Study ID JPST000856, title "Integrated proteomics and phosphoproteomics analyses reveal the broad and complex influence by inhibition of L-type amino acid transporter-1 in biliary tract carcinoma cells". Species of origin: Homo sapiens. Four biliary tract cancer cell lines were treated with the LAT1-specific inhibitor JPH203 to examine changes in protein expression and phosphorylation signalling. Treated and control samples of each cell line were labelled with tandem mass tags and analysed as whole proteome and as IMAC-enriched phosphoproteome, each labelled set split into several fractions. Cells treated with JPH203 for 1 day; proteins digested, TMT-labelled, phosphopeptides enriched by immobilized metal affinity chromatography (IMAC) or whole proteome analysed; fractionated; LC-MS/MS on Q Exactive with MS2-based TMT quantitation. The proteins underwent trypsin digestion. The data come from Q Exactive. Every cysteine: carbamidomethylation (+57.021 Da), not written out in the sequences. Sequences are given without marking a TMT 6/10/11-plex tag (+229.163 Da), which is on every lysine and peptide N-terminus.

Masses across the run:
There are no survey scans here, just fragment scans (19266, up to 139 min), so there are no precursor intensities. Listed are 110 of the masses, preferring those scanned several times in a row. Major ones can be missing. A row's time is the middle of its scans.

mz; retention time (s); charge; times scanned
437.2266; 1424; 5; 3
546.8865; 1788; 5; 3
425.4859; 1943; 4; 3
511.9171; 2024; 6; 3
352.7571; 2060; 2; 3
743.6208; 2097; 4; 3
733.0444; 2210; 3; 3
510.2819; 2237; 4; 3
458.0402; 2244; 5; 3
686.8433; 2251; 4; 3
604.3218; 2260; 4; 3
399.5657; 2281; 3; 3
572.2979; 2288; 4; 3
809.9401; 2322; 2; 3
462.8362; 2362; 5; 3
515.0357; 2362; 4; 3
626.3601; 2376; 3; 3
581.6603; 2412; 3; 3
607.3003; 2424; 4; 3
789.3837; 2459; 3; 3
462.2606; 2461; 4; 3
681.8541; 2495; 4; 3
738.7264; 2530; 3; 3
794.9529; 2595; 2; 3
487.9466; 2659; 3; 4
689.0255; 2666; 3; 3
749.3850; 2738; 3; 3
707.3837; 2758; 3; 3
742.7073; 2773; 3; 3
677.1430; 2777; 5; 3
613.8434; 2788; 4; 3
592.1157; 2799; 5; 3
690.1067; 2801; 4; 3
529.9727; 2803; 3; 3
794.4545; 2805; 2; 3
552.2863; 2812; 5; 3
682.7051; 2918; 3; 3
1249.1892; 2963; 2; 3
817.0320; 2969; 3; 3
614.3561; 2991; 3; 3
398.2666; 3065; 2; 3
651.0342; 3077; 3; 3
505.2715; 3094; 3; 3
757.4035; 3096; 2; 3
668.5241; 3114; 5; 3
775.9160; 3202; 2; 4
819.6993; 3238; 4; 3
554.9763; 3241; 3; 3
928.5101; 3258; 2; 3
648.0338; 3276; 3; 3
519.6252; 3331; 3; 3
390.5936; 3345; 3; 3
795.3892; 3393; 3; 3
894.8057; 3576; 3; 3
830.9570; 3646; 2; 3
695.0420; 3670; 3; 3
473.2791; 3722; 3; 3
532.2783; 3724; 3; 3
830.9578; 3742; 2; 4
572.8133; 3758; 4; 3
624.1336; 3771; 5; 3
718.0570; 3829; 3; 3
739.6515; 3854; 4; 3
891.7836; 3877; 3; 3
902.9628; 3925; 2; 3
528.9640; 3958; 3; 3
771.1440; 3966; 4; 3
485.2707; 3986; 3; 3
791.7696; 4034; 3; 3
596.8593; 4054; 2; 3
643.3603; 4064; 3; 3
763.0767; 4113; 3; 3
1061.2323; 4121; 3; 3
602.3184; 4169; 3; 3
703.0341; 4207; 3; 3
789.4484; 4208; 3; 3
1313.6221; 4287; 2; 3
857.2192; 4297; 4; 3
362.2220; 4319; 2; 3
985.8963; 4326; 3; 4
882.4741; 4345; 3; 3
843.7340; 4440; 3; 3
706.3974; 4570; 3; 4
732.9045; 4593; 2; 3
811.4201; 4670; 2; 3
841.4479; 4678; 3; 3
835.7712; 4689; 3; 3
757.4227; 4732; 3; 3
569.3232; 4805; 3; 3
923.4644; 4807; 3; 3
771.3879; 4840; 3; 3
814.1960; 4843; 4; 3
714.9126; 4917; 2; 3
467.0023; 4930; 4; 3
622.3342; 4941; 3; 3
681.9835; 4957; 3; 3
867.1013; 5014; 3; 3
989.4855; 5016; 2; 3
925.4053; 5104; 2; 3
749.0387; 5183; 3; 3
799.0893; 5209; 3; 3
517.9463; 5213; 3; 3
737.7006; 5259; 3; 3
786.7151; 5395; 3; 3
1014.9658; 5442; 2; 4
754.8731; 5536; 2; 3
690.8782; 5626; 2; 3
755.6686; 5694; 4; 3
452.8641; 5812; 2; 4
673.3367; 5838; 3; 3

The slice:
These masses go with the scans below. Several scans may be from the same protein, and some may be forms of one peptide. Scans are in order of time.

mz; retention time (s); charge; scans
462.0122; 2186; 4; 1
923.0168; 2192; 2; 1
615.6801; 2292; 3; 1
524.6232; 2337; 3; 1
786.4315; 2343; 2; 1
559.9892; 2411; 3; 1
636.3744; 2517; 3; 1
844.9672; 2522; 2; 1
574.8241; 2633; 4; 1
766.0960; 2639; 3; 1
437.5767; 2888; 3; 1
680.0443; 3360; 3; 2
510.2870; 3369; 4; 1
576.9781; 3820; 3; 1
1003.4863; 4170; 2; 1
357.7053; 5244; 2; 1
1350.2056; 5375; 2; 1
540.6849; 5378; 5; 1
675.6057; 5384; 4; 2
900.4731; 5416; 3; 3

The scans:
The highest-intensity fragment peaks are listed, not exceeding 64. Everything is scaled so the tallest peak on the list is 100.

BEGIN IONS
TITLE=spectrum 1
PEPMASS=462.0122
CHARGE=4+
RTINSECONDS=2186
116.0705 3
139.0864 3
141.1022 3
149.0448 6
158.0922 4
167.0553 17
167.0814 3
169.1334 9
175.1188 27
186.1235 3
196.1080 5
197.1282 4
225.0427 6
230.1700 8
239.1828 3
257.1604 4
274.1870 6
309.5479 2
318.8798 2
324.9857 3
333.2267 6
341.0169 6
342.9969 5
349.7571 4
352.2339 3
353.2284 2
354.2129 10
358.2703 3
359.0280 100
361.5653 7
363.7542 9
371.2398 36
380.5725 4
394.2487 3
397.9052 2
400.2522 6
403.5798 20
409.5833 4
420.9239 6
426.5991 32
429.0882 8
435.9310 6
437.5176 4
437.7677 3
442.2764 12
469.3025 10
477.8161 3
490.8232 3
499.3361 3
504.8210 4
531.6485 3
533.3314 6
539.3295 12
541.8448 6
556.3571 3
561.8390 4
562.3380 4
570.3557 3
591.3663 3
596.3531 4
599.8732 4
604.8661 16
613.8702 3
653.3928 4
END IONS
Identified fragments: 175.1188 y1 | 274.1870 y2 | 371.2398 y3 | 186.1235 y3 2+ | 442.2764 y4 | 539.3295 y5 | 477.8161 b4 2+ | 318.8798 b4 3+ | 541.8448 b6 2+ | 361.5653 b6 3+ | 570.3557 b7 2+ | 380.5725 b7 3+ | 158.0922 y1-NH3 | 257.1604 y2-NH3 | 353.2284 y3-H2O | 354.2129 y3-NH3 | 363.7542 b2-NH3 2+ | 469.3025 b4-NH3 2+ | 504.8210 b5-NH3 2+ | 533.3314 b6-NH3 2+ | 561.8390 b7-NH3 2+ | 604.8661 b8-H3PO4 2+ | 653.3928 b9-H3PO4 2+ | 437.5176 precursor-H3PO4 4+ | 230.1700 cleaved tag | 437.7677 precursor-H3PO4 4+ 13C | 562.3380 b7-NH3 2+ 13C
Proposed peptides:
1. RKPNAGGS(+79.97)PAPVR [99%]
Protein: MAP7 domain-containing protein 1 (MAP7D1, Q3KQU3)

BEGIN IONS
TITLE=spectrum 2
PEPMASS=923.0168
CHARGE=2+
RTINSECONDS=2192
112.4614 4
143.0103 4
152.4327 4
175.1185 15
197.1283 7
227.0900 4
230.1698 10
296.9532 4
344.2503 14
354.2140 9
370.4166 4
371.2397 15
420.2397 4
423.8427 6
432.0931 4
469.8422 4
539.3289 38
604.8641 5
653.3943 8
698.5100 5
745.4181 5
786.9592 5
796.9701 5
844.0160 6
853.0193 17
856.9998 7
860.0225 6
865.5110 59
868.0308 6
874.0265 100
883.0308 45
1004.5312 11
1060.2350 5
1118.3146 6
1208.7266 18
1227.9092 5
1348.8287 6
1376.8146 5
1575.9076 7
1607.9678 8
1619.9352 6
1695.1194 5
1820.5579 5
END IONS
The same neutral mass as scan 1, at another charge and at about the same time. Recurring here: that scan's y1, y3 and y5.
Identified fragments: 175.1185 y1 | 371.2397 y3 | 539.3289 y5 | 354.2140 y3-NH3 | 1004.5312 y11-H3PO4 | 1208.7266 b8-H3PO4 | 604.8641 b8-H3PO4 2+ | 653.3943 b9-H3PO4 2+ | 1376.8146 b10-H3PO4 | 786.9592 b12-H3PO4 2+ | 874.0265 precursor-H3PO4 2+ | 197.1283 PV internal | 230.1698 cleaved tag
Proposed peptides:
1. RKPNAGGS(+79.97)PAPVR [90%]
Protein: MAP7 domain-containing protein 1 (MAP7D1, Q3KQU3)

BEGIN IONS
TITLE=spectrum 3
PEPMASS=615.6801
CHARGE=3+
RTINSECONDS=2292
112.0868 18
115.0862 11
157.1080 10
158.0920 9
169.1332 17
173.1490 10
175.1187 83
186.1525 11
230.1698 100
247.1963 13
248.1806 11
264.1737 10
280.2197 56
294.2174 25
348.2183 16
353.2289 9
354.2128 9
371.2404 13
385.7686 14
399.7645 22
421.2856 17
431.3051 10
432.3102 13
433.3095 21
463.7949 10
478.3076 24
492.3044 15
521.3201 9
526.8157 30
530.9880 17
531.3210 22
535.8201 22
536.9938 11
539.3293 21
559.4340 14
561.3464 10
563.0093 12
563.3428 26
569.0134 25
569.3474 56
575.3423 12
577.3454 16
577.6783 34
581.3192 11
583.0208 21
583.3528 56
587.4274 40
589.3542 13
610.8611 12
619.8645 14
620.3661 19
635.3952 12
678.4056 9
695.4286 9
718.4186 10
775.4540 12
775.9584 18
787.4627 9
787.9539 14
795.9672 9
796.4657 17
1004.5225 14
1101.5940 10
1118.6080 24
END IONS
Identified fragments: 175.1187 y1 | 264.1737 y4 2+ | 695.4286 y6 | 348.2183 y6 2+ | 587.4274 b1 | 294.2174 b1 2+ | 399.7645 b3 2+ | 463.7949 b5 2+ | 492.3044 b6 2+ | 157.1080 y1-H2O | 158.0920 y1-NH3 | 678.4056 y6-NH3 | 526.8157 b7-H3PO4 2+ | 575.3423 b8-H3PO4 2+ | 610.8611 b9-H3PO4 2+ | 559.4340 a1 | 583.0208 precursor-H3PO4 3+ | 353.2289 PVR internal | 521.3201 PAPVR internal | 112.0868 imm R-NH3 | 230.1698 cleaved tag
Proposed peptides:
1. KPNAGGS(+79.97)PAPVRR [99%]
Protein: MAP7 domain-containing protein 1 (MAP7D1, Q3KQU3)

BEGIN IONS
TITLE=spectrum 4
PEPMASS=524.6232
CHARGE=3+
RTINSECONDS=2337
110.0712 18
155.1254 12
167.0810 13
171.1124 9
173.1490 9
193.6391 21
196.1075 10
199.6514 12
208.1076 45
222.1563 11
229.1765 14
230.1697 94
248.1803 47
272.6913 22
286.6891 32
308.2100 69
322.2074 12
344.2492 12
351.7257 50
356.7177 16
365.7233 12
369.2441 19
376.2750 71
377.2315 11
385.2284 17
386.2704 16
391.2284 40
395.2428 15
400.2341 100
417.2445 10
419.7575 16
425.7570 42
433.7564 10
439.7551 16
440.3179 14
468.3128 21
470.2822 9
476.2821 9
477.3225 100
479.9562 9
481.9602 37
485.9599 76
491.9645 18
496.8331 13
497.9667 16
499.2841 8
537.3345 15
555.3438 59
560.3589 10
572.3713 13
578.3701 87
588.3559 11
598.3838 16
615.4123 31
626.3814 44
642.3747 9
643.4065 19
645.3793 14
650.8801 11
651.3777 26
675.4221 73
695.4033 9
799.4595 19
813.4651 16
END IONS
Identified fragments: 376.2750 y1 | 477.3225 y2 | 578.3701 y3 | 675.4221 y4 | 386.2704 b1 | 193.6391 b1 2+ | 572.3713 b3 | 286.6891 b3 2+ | 643.4065 b4 | 322.2074 b4 2+ | 365.7233 b5 2+ | 560.3589 y3-H2O | 468.3128 b2-NH3 | 555.3438 b3-NH3 | 626.3814 b4-NH3 | 356.7177 b5-H2O 2+ | 799.4595 b6-H3PO4 | 400.2341 b6-H3PO4 2+ | 499.2841 b8-H3PO4 2+ | 615.4123 a4 | 491.9645 precursor-H3PO4 3+ | 230.1697 cleaved tag
Proposed peptides:
1. RVSASS(+79.97)PTTK [55%]
2. RVSAS(+79.97)SPTTK [40%]
Positional isomers that this scan does not fully resolve.
Protein: PHD finger protein 20 (PHF20, Q9BVI0)

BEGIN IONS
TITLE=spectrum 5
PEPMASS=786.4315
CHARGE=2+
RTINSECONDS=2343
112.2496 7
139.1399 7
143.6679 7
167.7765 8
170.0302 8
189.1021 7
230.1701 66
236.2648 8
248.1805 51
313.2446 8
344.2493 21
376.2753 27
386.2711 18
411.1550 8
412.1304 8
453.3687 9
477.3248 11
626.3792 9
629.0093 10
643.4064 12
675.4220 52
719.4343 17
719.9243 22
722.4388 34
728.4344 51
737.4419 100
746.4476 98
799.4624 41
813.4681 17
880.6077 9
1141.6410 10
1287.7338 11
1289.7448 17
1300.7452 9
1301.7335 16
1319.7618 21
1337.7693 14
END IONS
Identified fragments: 376.2753 y1 | 477.3248 y2 | 675.4220 y4 | 386.2711 b1 | 643.4064 b4 | 626.3792 b4-NH3 | 799.4624 b6-H3PO4 | 737.4419 precursor-H3PO4 2+ | 230.1701 cleaved tag
Proposed peptides:
1. RVSASS(+79.97)PTTK [95%]
Protein: PHD finger protein 20 (PHF20, Q9BVI0)

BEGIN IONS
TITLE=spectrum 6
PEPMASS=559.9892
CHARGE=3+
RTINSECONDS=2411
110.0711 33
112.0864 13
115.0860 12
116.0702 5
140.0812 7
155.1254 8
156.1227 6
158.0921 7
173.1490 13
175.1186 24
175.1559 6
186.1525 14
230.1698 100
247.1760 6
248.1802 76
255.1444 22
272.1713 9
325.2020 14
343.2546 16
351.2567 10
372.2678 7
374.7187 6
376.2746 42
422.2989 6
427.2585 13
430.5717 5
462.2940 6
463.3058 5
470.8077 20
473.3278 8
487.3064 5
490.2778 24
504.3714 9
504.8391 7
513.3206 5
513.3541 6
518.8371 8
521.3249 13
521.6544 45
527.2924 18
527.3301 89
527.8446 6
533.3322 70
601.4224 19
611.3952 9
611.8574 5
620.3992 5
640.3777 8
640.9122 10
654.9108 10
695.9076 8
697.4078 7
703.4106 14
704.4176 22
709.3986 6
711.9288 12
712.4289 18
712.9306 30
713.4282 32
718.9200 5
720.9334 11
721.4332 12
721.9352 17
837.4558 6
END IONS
Identified fragments: 175.1186 y1 | 272.1713 y2 | 527.2924 y5 | 640.3777 y6 | 372.2678 b2 2+ | 158.0921 y1-NH3 | 255.1444 y2-NH3 | 709.3986 y7-H3PO4 | 837.4558 y8-H3PO4 | 470.8077 b4-H3PO4 2+ | 611.3952 b7-H3PO4 2+ | 654.9108 b8-H3PO4 2+ | 527.3301 precursor-H3PO4 3+ | 112.0864 imm R-NH3 | 230.1698 cleaved tag
Proposed peptides:
1. KRQS(+79.97)LPASPR [99%]
Protein: MAP7 domain-containing protein 1 (MAP7D1, Q3KQU3)

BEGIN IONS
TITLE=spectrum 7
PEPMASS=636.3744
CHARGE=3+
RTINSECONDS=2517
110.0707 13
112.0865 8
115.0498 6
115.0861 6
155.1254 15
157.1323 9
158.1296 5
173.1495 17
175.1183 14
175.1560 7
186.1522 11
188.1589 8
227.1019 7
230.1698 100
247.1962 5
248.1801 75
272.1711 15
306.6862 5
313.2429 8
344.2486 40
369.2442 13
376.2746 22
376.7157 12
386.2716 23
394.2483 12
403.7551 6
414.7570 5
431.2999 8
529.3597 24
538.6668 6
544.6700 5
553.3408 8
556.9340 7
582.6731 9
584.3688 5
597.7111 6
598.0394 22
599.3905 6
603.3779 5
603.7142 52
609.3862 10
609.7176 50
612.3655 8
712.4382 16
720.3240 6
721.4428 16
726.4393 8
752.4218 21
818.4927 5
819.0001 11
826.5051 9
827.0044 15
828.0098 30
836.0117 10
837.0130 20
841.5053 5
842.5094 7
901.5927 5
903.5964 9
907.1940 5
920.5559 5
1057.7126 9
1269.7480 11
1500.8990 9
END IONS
Identified fragments: 376.2746 y1 | 431.2999 y3 2+ | 1057.7126 y5 | 529.3597 y5 2+ | 386.2716 b1 | 612.3655 b3 | 306.6862 b3 2+ | 599.3905 y7-H3PO4 2+ | 712.4382 y9-H3PO4 2+ | 752.4218 b5-H3PO4 | 376.7157 b5-H3PO4 2+ | 584.3688 a3 | 603.7142 precursor-H3PO4 3+ | 112.0865 imm R-NH3 | 230.1698 cleaved tag
Proposed peptides:
1. RPEAS(+79.97)PVQKK [99%]
Protein: MAP7 domain-containing protein 1 (MAP7D1, Q3KQU3)

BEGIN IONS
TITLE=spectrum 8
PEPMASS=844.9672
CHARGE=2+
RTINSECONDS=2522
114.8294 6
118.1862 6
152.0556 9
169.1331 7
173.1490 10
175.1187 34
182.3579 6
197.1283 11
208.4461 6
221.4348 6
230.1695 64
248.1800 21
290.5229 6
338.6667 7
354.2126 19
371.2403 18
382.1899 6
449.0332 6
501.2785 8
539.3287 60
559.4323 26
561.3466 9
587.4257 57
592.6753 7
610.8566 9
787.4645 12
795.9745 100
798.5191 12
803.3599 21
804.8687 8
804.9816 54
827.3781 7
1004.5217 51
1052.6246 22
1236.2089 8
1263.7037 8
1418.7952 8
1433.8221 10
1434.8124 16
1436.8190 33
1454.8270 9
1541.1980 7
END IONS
Relative to scan 3, the neutral mass is about 156.10 Da lighter. The peaks in common include that scan's b1 and y1. Moved by the same mass: that scan's y6 to 539.3287 (y5 here).
Identified fragments: 175.1187 y1 | 371.2403 y3 | 539.3287 y5 | 587.4257 b1 | 798.5191 b3 | 354.2126 y3-NH3 | 1004.5217 y11-H3PO4 | 1052.6246 b7-H3PO4 | 610.8566 b9-H3PO4 2+ | 559.4323 a1 | 795.9745 precursor-H3PO4 2+ | 169.1331 PV-CO internal | 197.1283 PV internal | 230.1695 cleaved tag
Proposed peptides:
1. KPNAGGS(+79.97)PAPVR [90%]
Protein: MAP7 domain-containing protein 1 (MAP7D1, Q3KQU3)

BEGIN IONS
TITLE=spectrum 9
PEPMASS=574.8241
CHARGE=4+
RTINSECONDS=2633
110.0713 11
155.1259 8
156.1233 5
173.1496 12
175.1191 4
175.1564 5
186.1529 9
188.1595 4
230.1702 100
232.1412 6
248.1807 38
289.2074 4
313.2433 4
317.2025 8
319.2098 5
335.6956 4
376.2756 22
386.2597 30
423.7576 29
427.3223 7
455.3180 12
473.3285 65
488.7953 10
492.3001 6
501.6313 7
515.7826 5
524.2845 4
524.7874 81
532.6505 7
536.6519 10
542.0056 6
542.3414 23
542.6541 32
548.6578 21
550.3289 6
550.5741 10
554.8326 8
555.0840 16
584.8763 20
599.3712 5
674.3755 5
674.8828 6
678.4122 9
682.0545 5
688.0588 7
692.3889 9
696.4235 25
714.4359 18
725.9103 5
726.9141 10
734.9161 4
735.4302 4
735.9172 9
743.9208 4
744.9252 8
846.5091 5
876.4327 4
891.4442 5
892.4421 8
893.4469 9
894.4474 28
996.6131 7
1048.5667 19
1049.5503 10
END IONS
Identified fragments: 376.2756 y1 | 473.3285 y2 | 317.2025 b1 | 846.5091 b4 | 423.7576 b4 2+ | 1048.5667 b6 | 524.7874 b6 2+ | 501.6313 b8 3+ | 455.3180 y2-H2O | 599.3712 y4-H3PO4 | 696.4235 y5-H3PO4 | 515.7826 b6-H2O 2+ | 289.2074 a1 | 550.3289 precursor-H3PO4 4+ | 230.1702 cleaved tag
Proposed peptides:
1. SKGDSDPKPGS(+79.97)PK [90%]
2. SKGDS(+79.97)DPKPGSPK [10%]
Positional isomers that this scan does not fully resolve.
Protein: PHD finger protein 20 (PHF20, Q9BVI0)

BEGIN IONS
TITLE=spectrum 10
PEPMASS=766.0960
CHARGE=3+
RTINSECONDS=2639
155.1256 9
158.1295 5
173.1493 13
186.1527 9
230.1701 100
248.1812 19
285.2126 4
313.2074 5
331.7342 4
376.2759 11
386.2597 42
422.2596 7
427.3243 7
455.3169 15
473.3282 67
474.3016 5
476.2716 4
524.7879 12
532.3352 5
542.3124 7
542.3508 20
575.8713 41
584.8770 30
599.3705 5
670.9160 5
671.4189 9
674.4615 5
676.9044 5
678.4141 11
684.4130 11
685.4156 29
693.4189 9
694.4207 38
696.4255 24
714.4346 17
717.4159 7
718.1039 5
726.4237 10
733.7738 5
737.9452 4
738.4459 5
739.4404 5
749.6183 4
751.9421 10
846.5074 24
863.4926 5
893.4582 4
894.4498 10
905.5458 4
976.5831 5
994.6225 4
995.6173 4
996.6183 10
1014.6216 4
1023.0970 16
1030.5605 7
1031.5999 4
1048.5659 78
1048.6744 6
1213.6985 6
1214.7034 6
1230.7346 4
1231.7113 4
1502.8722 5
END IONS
Same neutral mass as scan 9, at another charge and at about the same time. The peaks in common include scan 9's b4, b6, b6 2+, y1 and y2.
Identified fragments: 376.2759 y1 | 473.3282 y2 | 674.4615 b2 | 846.5074 b4 | 1048.5659 b6 | 524.7879 b6 2+ | 1502.8722 b8 | 751.9421 b8 2+ | 455.3169 y2-H2O | 542.3508 y3-H3PO4 | 599.3705 y4-H3PO4 | 696.4255 y5-H3PO4 | 575.8713 y7-H3PO4 2+ | 676.9044 y9-H3PO4 2+ | 1030.5605 b6-H2O | 863.4926 b11-H3PO4 2+ | 230.1701 cleaved tag
Proposed peptides:
1. SKGDSDPKPGS(+79.97)PK [99%]
Protein: PHD finger protein 20 (PHF20, Q9BVI0)

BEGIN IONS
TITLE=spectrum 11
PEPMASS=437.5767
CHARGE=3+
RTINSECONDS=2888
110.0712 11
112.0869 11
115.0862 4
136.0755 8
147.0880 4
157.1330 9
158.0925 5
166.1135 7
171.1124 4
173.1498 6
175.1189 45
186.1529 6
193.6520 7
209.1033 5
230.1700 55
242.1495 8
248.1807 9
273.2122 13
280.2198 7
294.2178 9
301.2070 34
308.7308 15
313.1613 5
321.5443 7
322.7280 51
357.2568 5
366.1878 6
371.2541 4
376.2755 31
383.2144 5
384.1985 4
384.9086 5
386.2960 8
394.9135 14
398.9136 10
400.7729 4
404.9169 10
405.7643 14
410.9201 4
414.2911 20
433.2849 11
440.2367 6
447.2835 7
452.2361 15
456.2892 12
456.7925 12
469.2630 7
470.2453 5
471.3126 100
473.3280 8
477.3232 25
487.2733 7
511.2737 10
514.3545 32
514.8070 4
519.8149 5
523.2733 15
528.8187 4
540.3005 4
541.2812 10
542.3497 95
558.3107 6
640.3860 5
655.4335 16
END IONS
Identified fragments: 175.1189 y1 | 166.1135 y2 2+ | 301.2070 b1 | 414.2911 b2 | 471.3126 b3 | 542.3497 b4 | 655.4335 b5 | 158.0925 y1-NH3 | 487.2733 y4-H3PO4 | 558.3107 y5-H3PO4 | 519.8149 b9-H3PO4 2+ | 273.2122 a1 | 386.2960 a2 | 514.3545 a4 | 404.9169 precursor-H3PO4 3+ | 171.1124 IG internal | 242.1495 IGA internal | 112.0869 imm R-NH3 | 230.1700 cleaved tag
Proposed peptides:
1. AIGALASS(+79.97)RR [50%]
2. AIGALAS(+79.97)SRR [45%]
Positional isomers that this scan does not fully resolve.
Protein: Leucine zipper protein 1 (LUZP1, Q86V48)

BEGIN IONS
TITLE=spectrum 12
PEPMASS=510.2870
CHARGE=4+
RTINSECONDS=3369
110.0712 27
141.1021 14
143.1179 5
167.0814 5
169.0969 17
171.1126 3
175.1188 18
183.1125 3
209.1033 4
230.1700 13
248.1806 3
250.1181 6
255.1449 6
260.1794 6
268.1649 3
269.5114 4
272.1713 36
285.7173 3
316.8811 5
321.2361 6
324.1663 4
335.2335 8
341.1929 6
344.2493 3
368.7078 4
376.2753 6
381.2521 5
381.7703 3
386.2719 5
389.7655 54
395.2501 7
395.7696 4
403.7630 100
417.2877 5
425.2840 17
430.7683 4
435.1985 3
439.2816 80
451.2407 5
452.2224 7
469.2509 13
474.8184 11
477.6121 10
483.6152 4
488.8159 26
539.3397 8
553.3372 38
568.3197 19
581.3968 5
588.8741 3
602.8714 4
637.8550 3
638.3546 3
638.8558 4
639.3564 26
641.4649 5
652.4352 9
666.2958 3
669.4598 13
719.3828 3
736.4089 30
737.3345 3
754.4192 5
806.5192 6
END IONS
Identified fragments: 175.1188 y1 | 272.1713 y2 | 666.2958 y5 | 737.3345 y6 | 386.2719 b1 | 669.4598 b4 | 335.2335 b4 2+ | 806.5192 b5 | 403.7630 b5 2+ | 269.5114 b5 3+ | 439.2816 b6 2+ | 488.8159 b7 2+ | 553.3372 b8 2+ | 602.8714 b9 2+ | 255.1449 y2-NH3 | 341.1929 y3-H3PO4 | 469.2509 y4-H3PO4 | 568.3197 y5-H3PO4 | 639.3564 y6-H3PO4 | 736.4089 y7-H3PO4 | 368.7078 y7-H3PO4 2+ | 581.3968 b3-NH3 | 652.4352 b4-NH3 | 395.2501 b5-NH3 2+ | 430.7683 b6-NH3 2+ | 641.4649 a4 | 141.1021 PA-CO internal | 143.1179 VA-CO internal | 169.0969 PA internal | 171.1126 VA internal | 209.1033 AH internal | 268.1649 VPA internal | 110.0712 imm H | 230.1700 cleaved tag
Proposed peptides:
1. RIVAHAVEVPAVQS(+79.97)PR [99%]
Protein: Sororin (CDCA5, Q96FF9)

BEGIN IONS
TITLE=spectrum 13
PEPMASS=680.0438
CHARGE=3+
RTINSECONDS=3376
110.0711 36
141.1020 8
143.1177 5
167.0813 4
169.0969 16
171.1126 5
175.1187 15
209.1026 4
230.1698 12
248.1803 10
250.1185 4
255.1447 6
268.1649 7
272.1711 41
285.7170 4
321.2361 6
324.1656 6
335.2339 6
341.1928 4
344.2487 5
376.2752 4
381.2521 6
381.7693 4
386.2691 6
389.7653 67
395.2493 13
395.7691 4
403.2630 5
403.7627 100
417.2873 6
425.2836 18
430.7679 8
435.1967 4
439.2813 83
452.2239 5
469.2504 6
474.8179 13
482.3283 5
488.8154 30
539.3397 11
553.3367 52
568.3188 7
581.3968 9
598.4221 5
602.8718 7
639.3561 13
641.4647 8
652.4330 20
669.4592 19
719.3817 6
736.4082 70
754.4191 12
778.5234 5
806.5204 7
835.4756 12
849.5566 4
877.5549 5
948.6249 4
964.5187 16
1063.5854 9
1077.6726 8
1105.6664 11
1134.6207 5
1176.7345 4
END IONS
Same neutral mass as scan 12, at another charge and at about the same time. Recurring here: that scan's b5, b5 2+, b6 2+, b7 2+, b8 2+, b9 2+, y1 and y2.
Identified fragments: 175.1187 y1 | 272.1711 y2 | 386.2691 b1 | 598.4221 b3 | 669.4592 b4 | 335.2339 b4 2+ | 806.5204 b5 | 403.7627 b5 2+ | 877.5549 b6 | 439.2813 b6 2+ | 488.8154 b7 2+ | 1105.6664 b8 | 553.3367 b8 2+ | 602.8718 b9 2+ | 255.1447 y2-NH3 | 341.1928 y3-H3PO4 | 469.2504 y4-H3PO4 | 568.3188 y5-H3PO4 | 639.3561 y6-H3PO4 | 736.4082 y7-H3PO4 | 835.4756 y8-H3PO4 | 964.5187 y9-H3PO4 | 1063.5854 y10-H3PO4 | 1134.6207 y11-H3PO4 | 482.3283 b2-NH3 | 581.3968 b3-NH3 | 652.4330 b4-NH3 | 395.2493 b5-NH3 2+ | 430.7679 b6-NH3 2+ | 641.4647 a4 | 778.5234 a5 | 849.5566 a6 | 1077.6726 a8 | 141.1020 PA-CO internal | 143.1177 VA-CO internal | 169.0969 PA internal | 171.1126 VA internal | 209.1026 AH internal | 268.1649 VPA internal | 110.0711 imm H | 230.1698 cleaved tag
Proposed peptides:
1. RIVAHAVEVPAVQS(+79.97)PR [99%]
Protein: Sororin (CDCA5, Q96FF9)

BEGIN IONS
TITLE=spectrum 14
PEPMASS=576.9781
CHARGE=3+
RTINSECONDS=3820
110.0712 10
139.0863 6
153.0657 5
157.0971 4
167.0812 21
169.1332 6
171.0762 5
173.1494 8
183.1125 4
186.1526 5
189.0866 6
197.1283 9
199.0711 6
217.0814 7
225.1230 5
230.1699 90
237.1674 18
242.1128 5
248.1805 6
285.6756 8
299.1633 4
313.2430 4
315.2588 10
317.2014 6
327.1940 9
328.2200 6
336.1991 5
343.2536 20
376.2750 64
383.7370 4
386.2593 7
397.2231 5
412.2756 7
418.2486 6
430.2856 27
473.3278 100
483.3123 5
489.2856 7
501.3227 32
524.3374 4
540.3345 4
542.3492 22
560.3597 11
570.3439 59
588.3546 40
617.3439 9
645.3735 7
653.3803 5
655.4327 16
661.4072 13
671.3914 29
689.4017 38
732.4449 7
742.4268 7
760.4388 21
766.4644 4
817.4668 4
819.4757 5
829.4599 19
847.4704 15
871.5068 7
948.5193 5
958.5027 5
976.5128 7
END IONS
Identified fragments: 376.2750 y1 | 473.3278 y2 | 237.1674 y2 2+ | 343.2536 b1 | 430.2856 b2 | 501.3227 b3 | 588.3546 b4 | 689.4017 b5 | 760.4388 b6 | 847.4704 b7 | 976.5128 b8 | 542.3492 y3-H3PO4 | 655.4327 y4-H3PO4 | 328.2200 y4-H3PO4 2+ | 871.5068 y6-H3PO4 | 412.2756 b2-H2O | 483.3123 b3-H2O | 570.3439 b4-H2O | 671.3914 b5-H2O | 742.4268 b6-H2O | 829.4599 b7-H2O | 958.5027 b8-H2O | 315.2588 a1 | 560.3597 a4 | 661.4072 a5 | 732.4449 a6 | 819.4757 a7 | 948.5193 a8 | 171.0762 ST-H2O internal | 189.0866 ST internal | 199.0711 SE-H2O internal | 217.0814 SE internal | 230.1699 cleaved tag
Proposed peptides:
1. LSASTASELS(+79.97)PK [99%]
Protein: MAP7 domain-containing protein 1 (MAP7D1, Q3KQU3)

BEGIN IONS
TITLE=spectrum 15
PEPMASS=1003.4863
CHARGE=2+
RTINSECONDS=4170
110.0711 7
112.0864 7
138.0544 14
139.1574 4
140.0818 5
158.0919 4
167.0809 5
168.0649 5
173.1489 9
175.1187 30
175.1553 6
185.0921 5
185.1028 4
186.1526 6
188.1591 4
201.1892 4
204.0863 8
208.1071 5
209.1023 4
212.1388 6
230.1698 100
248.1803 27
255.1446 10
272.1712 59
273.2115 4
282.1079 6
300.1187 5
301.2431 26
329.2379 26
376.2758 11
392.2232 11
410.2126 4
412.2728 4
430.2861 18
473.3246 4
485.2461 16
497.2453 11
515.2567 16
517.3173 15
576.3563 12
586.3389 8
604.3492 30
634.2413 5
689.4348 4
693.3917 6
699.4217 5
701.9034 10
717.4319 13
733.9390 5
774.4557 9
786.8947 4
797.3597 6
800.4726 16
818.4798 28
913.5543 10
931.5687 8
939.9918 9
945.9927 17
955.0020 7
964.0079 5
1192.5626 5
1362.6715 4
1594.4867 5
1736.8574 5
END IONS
Identified fragments: 175.1187 y1 | 272.1712 y2 | 329.2379 b1 | 430.2861 b2 | 517.3173 b3 | 604.3492 b4 | 717.4319 b5 | 818.4798 b6 | 931.5687 b7 | 158.0919 y1-NH3 | 255.1446 y2-NH3 | 515.2567 y5-H3PO4 | 412.2728 b2-H2O | 586.3389 b4-H2O | 699.4217 b5-H2O | 800.4726 b6-H2O | 913.5543 b7-H2O | 301.2431 a1 | 576.3563 a4 | 689.4348 a5 | 167.0809 PS-H2O internal | 185.0921 PS internal | 282.1079 PSD-H2O internal | 300.1187 PSD internal | 112.0864 imm R-NH3 | 230.1698 cleaved tag
Proposed peptides:
1. VTSSITIYPSDSSS(+79.97)PR [85%]
2. VTSSITIYPSDS(+79.97)SSPR [5%]
3. VTSSITIYPSDSS(+79.97)SPR [5%]
Positional isomers that this scan does not fully resolve.
Protein: Leucine zipper protein 1 (LUZP1, Q86V48)

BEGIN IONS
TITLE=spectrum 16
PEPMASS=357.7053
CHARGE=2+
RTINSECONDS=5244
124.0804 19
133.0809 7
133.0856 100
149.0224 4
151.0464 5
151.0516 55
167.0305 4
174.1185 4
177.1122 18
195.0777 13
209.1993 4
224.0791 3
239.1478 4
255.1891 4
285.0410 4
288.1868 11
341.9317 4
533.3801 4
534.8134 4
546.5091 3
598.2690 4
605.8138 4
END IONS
Identified fragments: none made
Proposed peptides: none found

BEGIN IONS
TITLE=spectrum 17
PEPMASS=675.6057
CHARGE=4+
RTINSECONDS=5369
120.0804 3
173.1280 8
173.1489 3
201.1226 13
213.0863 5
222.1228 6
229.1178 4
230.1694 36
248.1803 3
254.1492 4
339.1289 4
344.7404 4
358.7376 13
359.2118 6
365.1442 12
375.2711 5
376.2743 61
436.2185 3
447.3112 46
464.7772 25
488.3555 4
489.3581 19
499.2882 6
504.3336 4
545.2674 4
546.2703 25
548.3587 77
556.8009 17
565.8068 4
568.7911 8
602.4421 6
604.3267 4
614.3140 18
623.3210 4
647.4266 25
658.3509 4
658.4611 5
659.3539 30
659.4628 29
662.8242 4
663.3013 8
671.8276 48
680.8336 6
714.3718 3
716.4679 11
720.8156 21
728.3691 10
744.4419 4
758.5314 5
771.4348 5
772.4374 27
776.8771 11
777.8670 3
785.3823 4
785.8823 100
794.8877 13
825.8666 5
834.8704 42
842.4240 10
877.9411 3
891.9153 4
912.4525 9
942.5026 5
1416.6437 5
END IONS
Identified fragments: 376.2743 y1 | 447.3112 y2 | 548.3587 y3 | 647.4266 y4 | 359.2118 b1 | 716.4679 b2 | 358.7376 b2 2+ | 464.7772 b4 2+ | 663.3013 b7 2+ | 720.8156 b8 2+ | 834.8704 b10 2+ | 499.2882 b5-H3PO4 2+ | 556.8009 b6-H3PO4 2+ | 614.3140 b7-H3PO4 2+ | 671.8276 b8-H3PO4 2+ | 728.3691 b9-H3PO4 2+ | 785.8823 b10-H3PO4 2+ | 825.8666 b10-H2O 2+ | 842.4240 b11-H3PO4 2+ | 877.9411 b12-H3PO4 2+ | 173.1280 SL-CO internal | 201.1226 SL internal | 213.0863 PD internal | 229.1178 DL internal | 230.1694 cleaved tag
Proposed peptides:
1. EKPDS(+79.97)DDDLDIASLVTAK [99%]
Protein: Leucine zipper protein 1 (LUZP1, Q86V48)

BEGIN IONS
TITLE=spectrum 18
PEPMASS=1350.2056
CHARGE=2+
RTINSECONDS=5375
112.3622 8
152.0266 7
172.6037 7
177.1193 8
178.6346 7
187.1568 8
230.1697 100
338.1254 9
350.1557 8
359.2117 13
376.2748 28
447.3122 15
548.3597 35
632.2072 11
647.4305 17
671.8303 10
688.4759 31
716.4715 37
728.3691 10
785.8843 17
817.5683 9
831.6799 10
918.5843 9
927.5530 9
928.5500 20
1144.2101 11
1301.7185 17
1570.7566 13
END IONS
Same neutral mass as scan 17, at another charge and at about the same time. Recurring here: scan 17's b1, b2, y1, y2, y3 and y4.
Identified fragments: 376.2748 y1 | 447.3122 y2 | 548.3597 y3 | 647.4305 y4 | 918.5843 y7 | 359.2117 b1 | 716.4715 b2 | 928.5500 b4 | 728.3691 b9-H3PO4 2+ | 1570.7566 b10-H3PO4 | 785.8843 b10-H3PO4 2+ | 688.4759 a2 | 230.1697 cleaved tag
Proposed peptides:
1. EKPDS(+79.97)DDDLDIASLVTAK [99%]
Protein: Leucine zipper protein 1 (LUZP1, Q86V48)

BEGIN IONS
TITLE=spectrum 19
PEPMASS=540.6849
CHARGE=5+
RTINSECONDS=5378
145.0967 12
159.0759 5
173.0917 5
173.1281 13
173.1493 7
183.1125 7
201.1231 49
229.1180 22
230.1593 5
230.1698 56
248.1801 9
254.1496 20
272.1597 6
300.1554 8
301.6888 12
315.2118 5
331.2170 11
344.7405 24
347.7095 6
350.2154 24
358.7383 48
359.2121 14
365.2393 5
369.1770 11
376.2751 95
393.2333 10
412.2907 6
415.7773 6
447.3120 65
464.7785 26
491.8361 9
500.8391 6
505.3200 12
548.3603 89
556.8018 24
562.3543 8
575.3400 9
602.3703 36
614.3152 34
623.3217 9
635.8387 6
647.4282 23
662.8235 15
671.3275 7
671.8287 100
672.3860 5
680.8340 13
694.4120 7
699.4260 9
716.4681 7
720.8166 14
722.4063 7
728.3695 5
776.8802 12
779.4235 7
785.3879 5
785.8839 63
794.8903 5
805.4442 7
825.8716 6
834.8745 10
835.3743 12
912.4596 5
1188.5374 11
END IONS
Same neutral mass as scan 17, in a different charge state and at about the same time. Recurring here: scan 17's b2 2+, b4 2+, b8 2+, b10 2+, y1, y2, y3 and y4.
Identified fragments: 376.2751 y1 | 447.3120 y2 | 548.3603 y3 | 647.4282 y4 | 359.2121 b1 | 716.4681 b2 | 358.7383 b2 2+ | 464.7785 b4 2+ | 720.8166 b8 2+ | 834.8745 b10 2+ | 315.2118 y4-H2O 2+ | 556.8018 b6-H3PO4 2+ | 614.3152 b7-H3PO4 2+ | 671.8287 b8-H3PO4 2+ | 728.3695 b9-H3PO4 2+ | 785.8839 b10-H3PO4 2+ | 825.8716 b10-H2O 2+ | 331.2170 a1 | 145.0967 TA-CO internal | 159.0759 AS internal | 173.0917 TA internal | 173.1281 SL-CO internal | 183.1125 SL-H2O internal | 201.1231 SL internal | 229.1180 DL internal | 254.1496 IAS-H2O internal | 272.1597 IAS internal | 300.1554 DIA internal | 230.1698 cleaved tag | 835.3743 b10 2+ 13C
Proposed peptides:
1. EKPDS(+79.97)DDDLDIASLVTAK [99%]
Protein: Leucine zipper protein 1 (LUZP1, Q86V48)

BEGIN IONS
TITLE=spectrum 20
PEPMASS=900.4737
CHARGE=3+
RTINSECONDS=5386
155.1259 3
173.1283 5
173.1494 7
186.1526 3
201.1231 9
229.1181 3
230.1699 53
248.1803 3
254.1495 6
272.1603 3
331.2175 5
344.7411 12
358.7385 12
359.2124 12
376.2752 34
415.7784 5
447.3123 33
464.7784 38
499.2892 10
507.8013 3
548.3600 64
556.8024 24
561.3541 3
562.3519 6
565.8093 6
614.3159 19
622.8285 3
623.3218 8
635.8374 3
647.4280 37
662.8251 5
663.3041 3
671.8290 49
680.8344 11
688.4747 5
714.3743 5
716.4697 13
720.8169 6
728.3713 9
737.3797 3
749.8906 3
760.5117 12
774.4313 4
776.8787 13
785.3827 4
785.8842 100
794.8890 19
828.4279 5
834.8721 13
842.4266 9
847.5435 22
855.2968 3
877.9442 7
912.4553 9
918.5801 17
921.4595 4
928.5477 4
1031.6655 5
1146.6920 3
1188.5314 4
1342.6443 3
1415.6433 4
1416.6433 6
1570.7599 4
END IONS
The same neutral mass as scan 18, in a different charge state and at about the same time. Shared peaks include scan 18's b1, b2, b4, y1, y2, y3, y4 and y7.
Identified fragments: 376.2752 y1 | 447.3123 y2 | 548.3600 y3 | 647.4280 y4 | 760.5117 y5 | 847.5435 y6 | 918.5801 y7 | 1031.6655 y8 | 1146.6920 y9 | 359.2124 b1 | 716.4697 b2 | 358.7385 b2 2+ | 928.5477 b4 | 464.7784 b4 2+ | 663.3041 b7 2+ | 720.8169 b8 2+ | 834.8721 b10 2+ | 499.2892 b5-H3PO4 2+ | 556.8024 b6-H3PO4 2+ | 614.3159 b7-H3PO4 2+ | 1342.6443 b8-H3PO4 | 671.8290 b8-H3PO4 2+ | 728.3713 b9-H3PO4 2+ | 1570.7599 b10-H3PO4 | 785.8842 b10-H3PO4 2+ | 842.4266 b11-H3PO4 2+ | 877.9442 b12-H3PO4 2+ | 921.4595 b13-H3PO4 2+ | 331.2175 a1 | 688.4747 a2 | 173.1283 SL-CO internal | 201.1231 SL internal | 229.1181 DL internal | 254.1495 IAS-H2O internal | 272.1603 IAS internal | 230.1699 cleaved tag
Proposed peptides:
1. EKPDS(+79.97)DDDLDIASLVTAK [99%]
Protein: Leucine zipper protein 1 (LUZP1, Q86V48)

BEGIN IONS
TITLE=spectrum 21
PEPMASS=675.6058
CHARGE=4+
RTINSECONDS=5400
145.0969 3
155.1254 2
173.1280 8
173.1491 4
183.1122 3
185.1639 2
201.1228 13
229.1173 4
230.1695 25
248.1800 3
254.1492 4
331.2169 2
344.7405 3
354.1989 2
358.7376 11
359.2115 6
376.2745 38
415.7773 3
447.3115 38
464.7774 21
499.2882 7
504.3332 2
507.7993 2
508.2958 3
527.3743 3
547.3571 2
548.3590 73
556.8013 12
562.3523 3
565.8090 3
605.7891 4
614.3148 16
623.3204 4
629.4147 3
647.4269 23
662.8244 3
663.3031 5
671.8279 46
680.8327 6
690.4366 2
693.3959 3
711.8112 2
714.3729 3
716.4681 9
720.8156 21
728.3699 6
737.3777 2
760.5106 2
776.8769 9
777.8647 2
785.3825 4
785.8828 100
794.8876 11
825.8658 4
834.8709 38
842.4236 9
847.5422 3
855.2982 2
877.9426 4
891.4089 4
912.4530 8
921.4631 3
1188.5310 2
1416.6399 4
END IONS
Same precursor as scan 17. The peaks in common include that scan's b4 2+, b7 2+, b8 2+, b10 2+, y1, y2, y3 and y4.
Identified fragments: 376.2745 y1 | 447.3115 y2 | 548.3590 y3 | 647.4269 y4 | 760.5106 y5 | 847.5422 y6 | 359.2115 b1 | 716.4681 b2 | 358.7376 b2 2+ | 464.7774 b4 2+ | 605.7891 b6 2+ | 663.3031 b7 2+ | 720.8156 b8 2+ | 834.8709 b10 2+ | 891.4089 b11 2+ | 629.4147 y4-H2O | 499.2882 b5-H3PO4 2+ | 556.8013 b6-H3PO4 2+ | 614.3148 b7-H3PO4 2+ | 671.8279 b8-H3PO4 2+ | 711.8112 b8-H2O 2+ | 728.3699 b9-H3PO4 2+ | 785.8828 b10-H3PO4 2+ | 825.8658 b10-H2O 2+ | 842.4236 b11-H3PO4 2+ | 877.9426 b12-H3PO4 2+ | 921.4631 b13-H3PO4 2+ | 331.2169 a1 | 173.1280 SL-CO internal | 183.1122 SL-H2O internal | 201.1228 SL internal | 229.1173 DL internal | 230.1695 cleaved tag
Proposed peptides:
1. EKPDS(+79.97)DDDLDIASLVTAK [99%]
Protein: Leucine zipper protein 1 (LUZP1, Q86V48)

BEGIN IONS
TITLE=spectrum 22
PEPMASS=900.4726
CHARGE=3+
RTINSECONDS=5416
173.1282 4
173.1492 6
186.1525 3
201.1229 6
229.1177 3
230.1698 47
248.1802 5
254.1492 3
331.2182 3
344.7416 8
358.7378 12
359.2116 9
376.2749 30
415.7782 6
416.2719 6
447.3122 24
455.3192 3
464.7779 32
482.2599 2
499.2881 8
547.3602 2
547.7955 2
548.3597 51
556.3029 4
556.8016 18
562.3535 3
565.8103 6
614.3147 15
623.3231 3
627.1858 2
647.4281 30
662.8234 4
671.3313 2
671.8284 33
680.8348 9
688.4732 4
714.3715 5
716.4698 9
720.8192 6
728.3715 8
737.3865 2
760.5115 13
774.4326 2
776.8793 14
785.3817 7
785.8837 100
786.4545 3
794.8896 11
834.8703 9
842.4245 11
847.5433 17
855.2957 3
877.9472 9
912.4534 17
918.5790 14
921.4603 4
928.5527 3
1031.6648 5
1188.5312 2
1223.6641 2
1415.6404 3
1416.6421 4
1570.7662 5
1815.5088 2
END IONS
Same neutral mass as scan 18, at another charge. Recurring here: scan 18's b1, b2, b4, y1, y2, y3, y4 and y7.
Identified fragments: 376.2749 y1 | 447.3122 y2 | 548.3597 y3 | 647.4281 y4 | 760.5115 y5 | 847.5433 y6 | 918.5790 y7 | 1031.6648 y8 | 359.2116 b1 | 716.4698 b2 | 358.7378 b2 2+ | 928.5527 b4 | 464.7779 b4 2+ | 720.8192 b8 2+ | 834.8703 b10 2+ | 499.2881 b5-H3PO4 2+ | 556.8016 b6-H3PO4 2+ | 614.3147 b7-H3PO4 2+ | 671.8284 b8-H3PO4 2+ | 728.3715 b9-H3PO4 2+ | 1570.7662 b10-H3PO4 | 785.8837 b10-H3PO4 2+ | 842.4245 b11-H3PO4 2+ | 877.9472 b12-H3PO4 2+ | 921.4603 b13-H3PO4 2+ | 331.2182 a1 | 688.4732 a2 | 173.1282 SL-CO internal | 201.1229 SL internal | 229.1177 DL internal | 455.3192 KP internal | 230.1698 cleaved tag
Proposed peptides:
1. EKPDS(+79.97)DDDLDIASLVTAK [99%]
Protein: Leucine zipper protein 1 (LUZP1, Q86V48)

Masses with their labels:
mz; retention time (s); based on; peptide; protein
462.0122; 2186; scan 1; RKPNAGGS(+79.97)PAPVR; MAP7D1
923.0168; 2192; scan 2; RKPNAGGS(+79.97)PAPVR; MAP7D1
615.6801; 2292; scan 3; KPNAGGS(+79.97)PAPVRR; MAP7D1
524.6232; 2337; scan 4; RVSASS(+79.97)PTTK (site uncertain); PHF20
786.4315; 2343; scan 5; RVSASS(+79.97)PTTK; PHF20
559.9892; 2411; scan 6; KRQS(+79.97)LPASPR; MAP7D1
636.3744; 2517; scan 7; RPEAS(+79.97)PVQKK; MAP7D1
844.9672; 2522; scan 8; KPNAGGS(+79.97)PAPVR; MAP7D1
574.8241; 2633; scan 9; SKGDSDPKPGS(+79.97)PK (site uncertain); PHF20
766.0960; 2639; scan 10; SKGDSDPKPGS(+79.97)PK; PHF20
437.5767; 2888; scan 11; AIGALASS(+79.97)RR (site uncertain); LUZP1
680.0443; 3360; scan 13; RIVAHAVEVPAVQS(+79.97)PR; CDCA5
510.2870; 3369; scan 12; RIVAHAVEVPAVQS(+79.97)PR; CDCA5
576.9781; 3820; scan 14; LSASTASELS(+79.97)PK; MAP7D1
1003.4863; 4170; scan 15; VTSSITIYPSDSSS(+79.97)PR (site uncertain); LUZP1
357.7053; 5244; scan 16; unknown; -
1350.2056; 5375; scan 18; EKPDS(+79.97)DDDLDIASLVTAK; LUZP1
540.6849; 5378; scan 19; EKPDS(+79.97)DDDLDIASLVTAK; LUZP1
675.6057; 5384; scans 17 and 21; EKPDS(+79.97)DDDLDIASLVTAK; LUZP1
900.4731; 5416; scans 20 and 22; EKPDS(+79.97)DDDLDIASLVTAK; LUZP1

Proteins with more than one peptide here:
- Scans 1, 2, 3, 6, 7, 8 and 14: 6 peptides of MAP7 domain-containing protein 1 (MAP7D1, Q3KQU3). These scans cover residues 392-415, 439-448 and 451-462 of its 841 residues.
- Scans 4, 5, 9 and 10: 2 peptides of PHD finger protein 20 (PHF20, Q9BVI0). These scans cover residues 514-523 and 892-904 of its 1012 residues.
- Scans 11, 15, 17, 18, 19, 20, 21 and 22: 3 peptides of Leucine zipper protein 1 (LUZP1, Q86V48). These scans cover residues 563-572, 655-672 and 792-807 of its 1076 residues.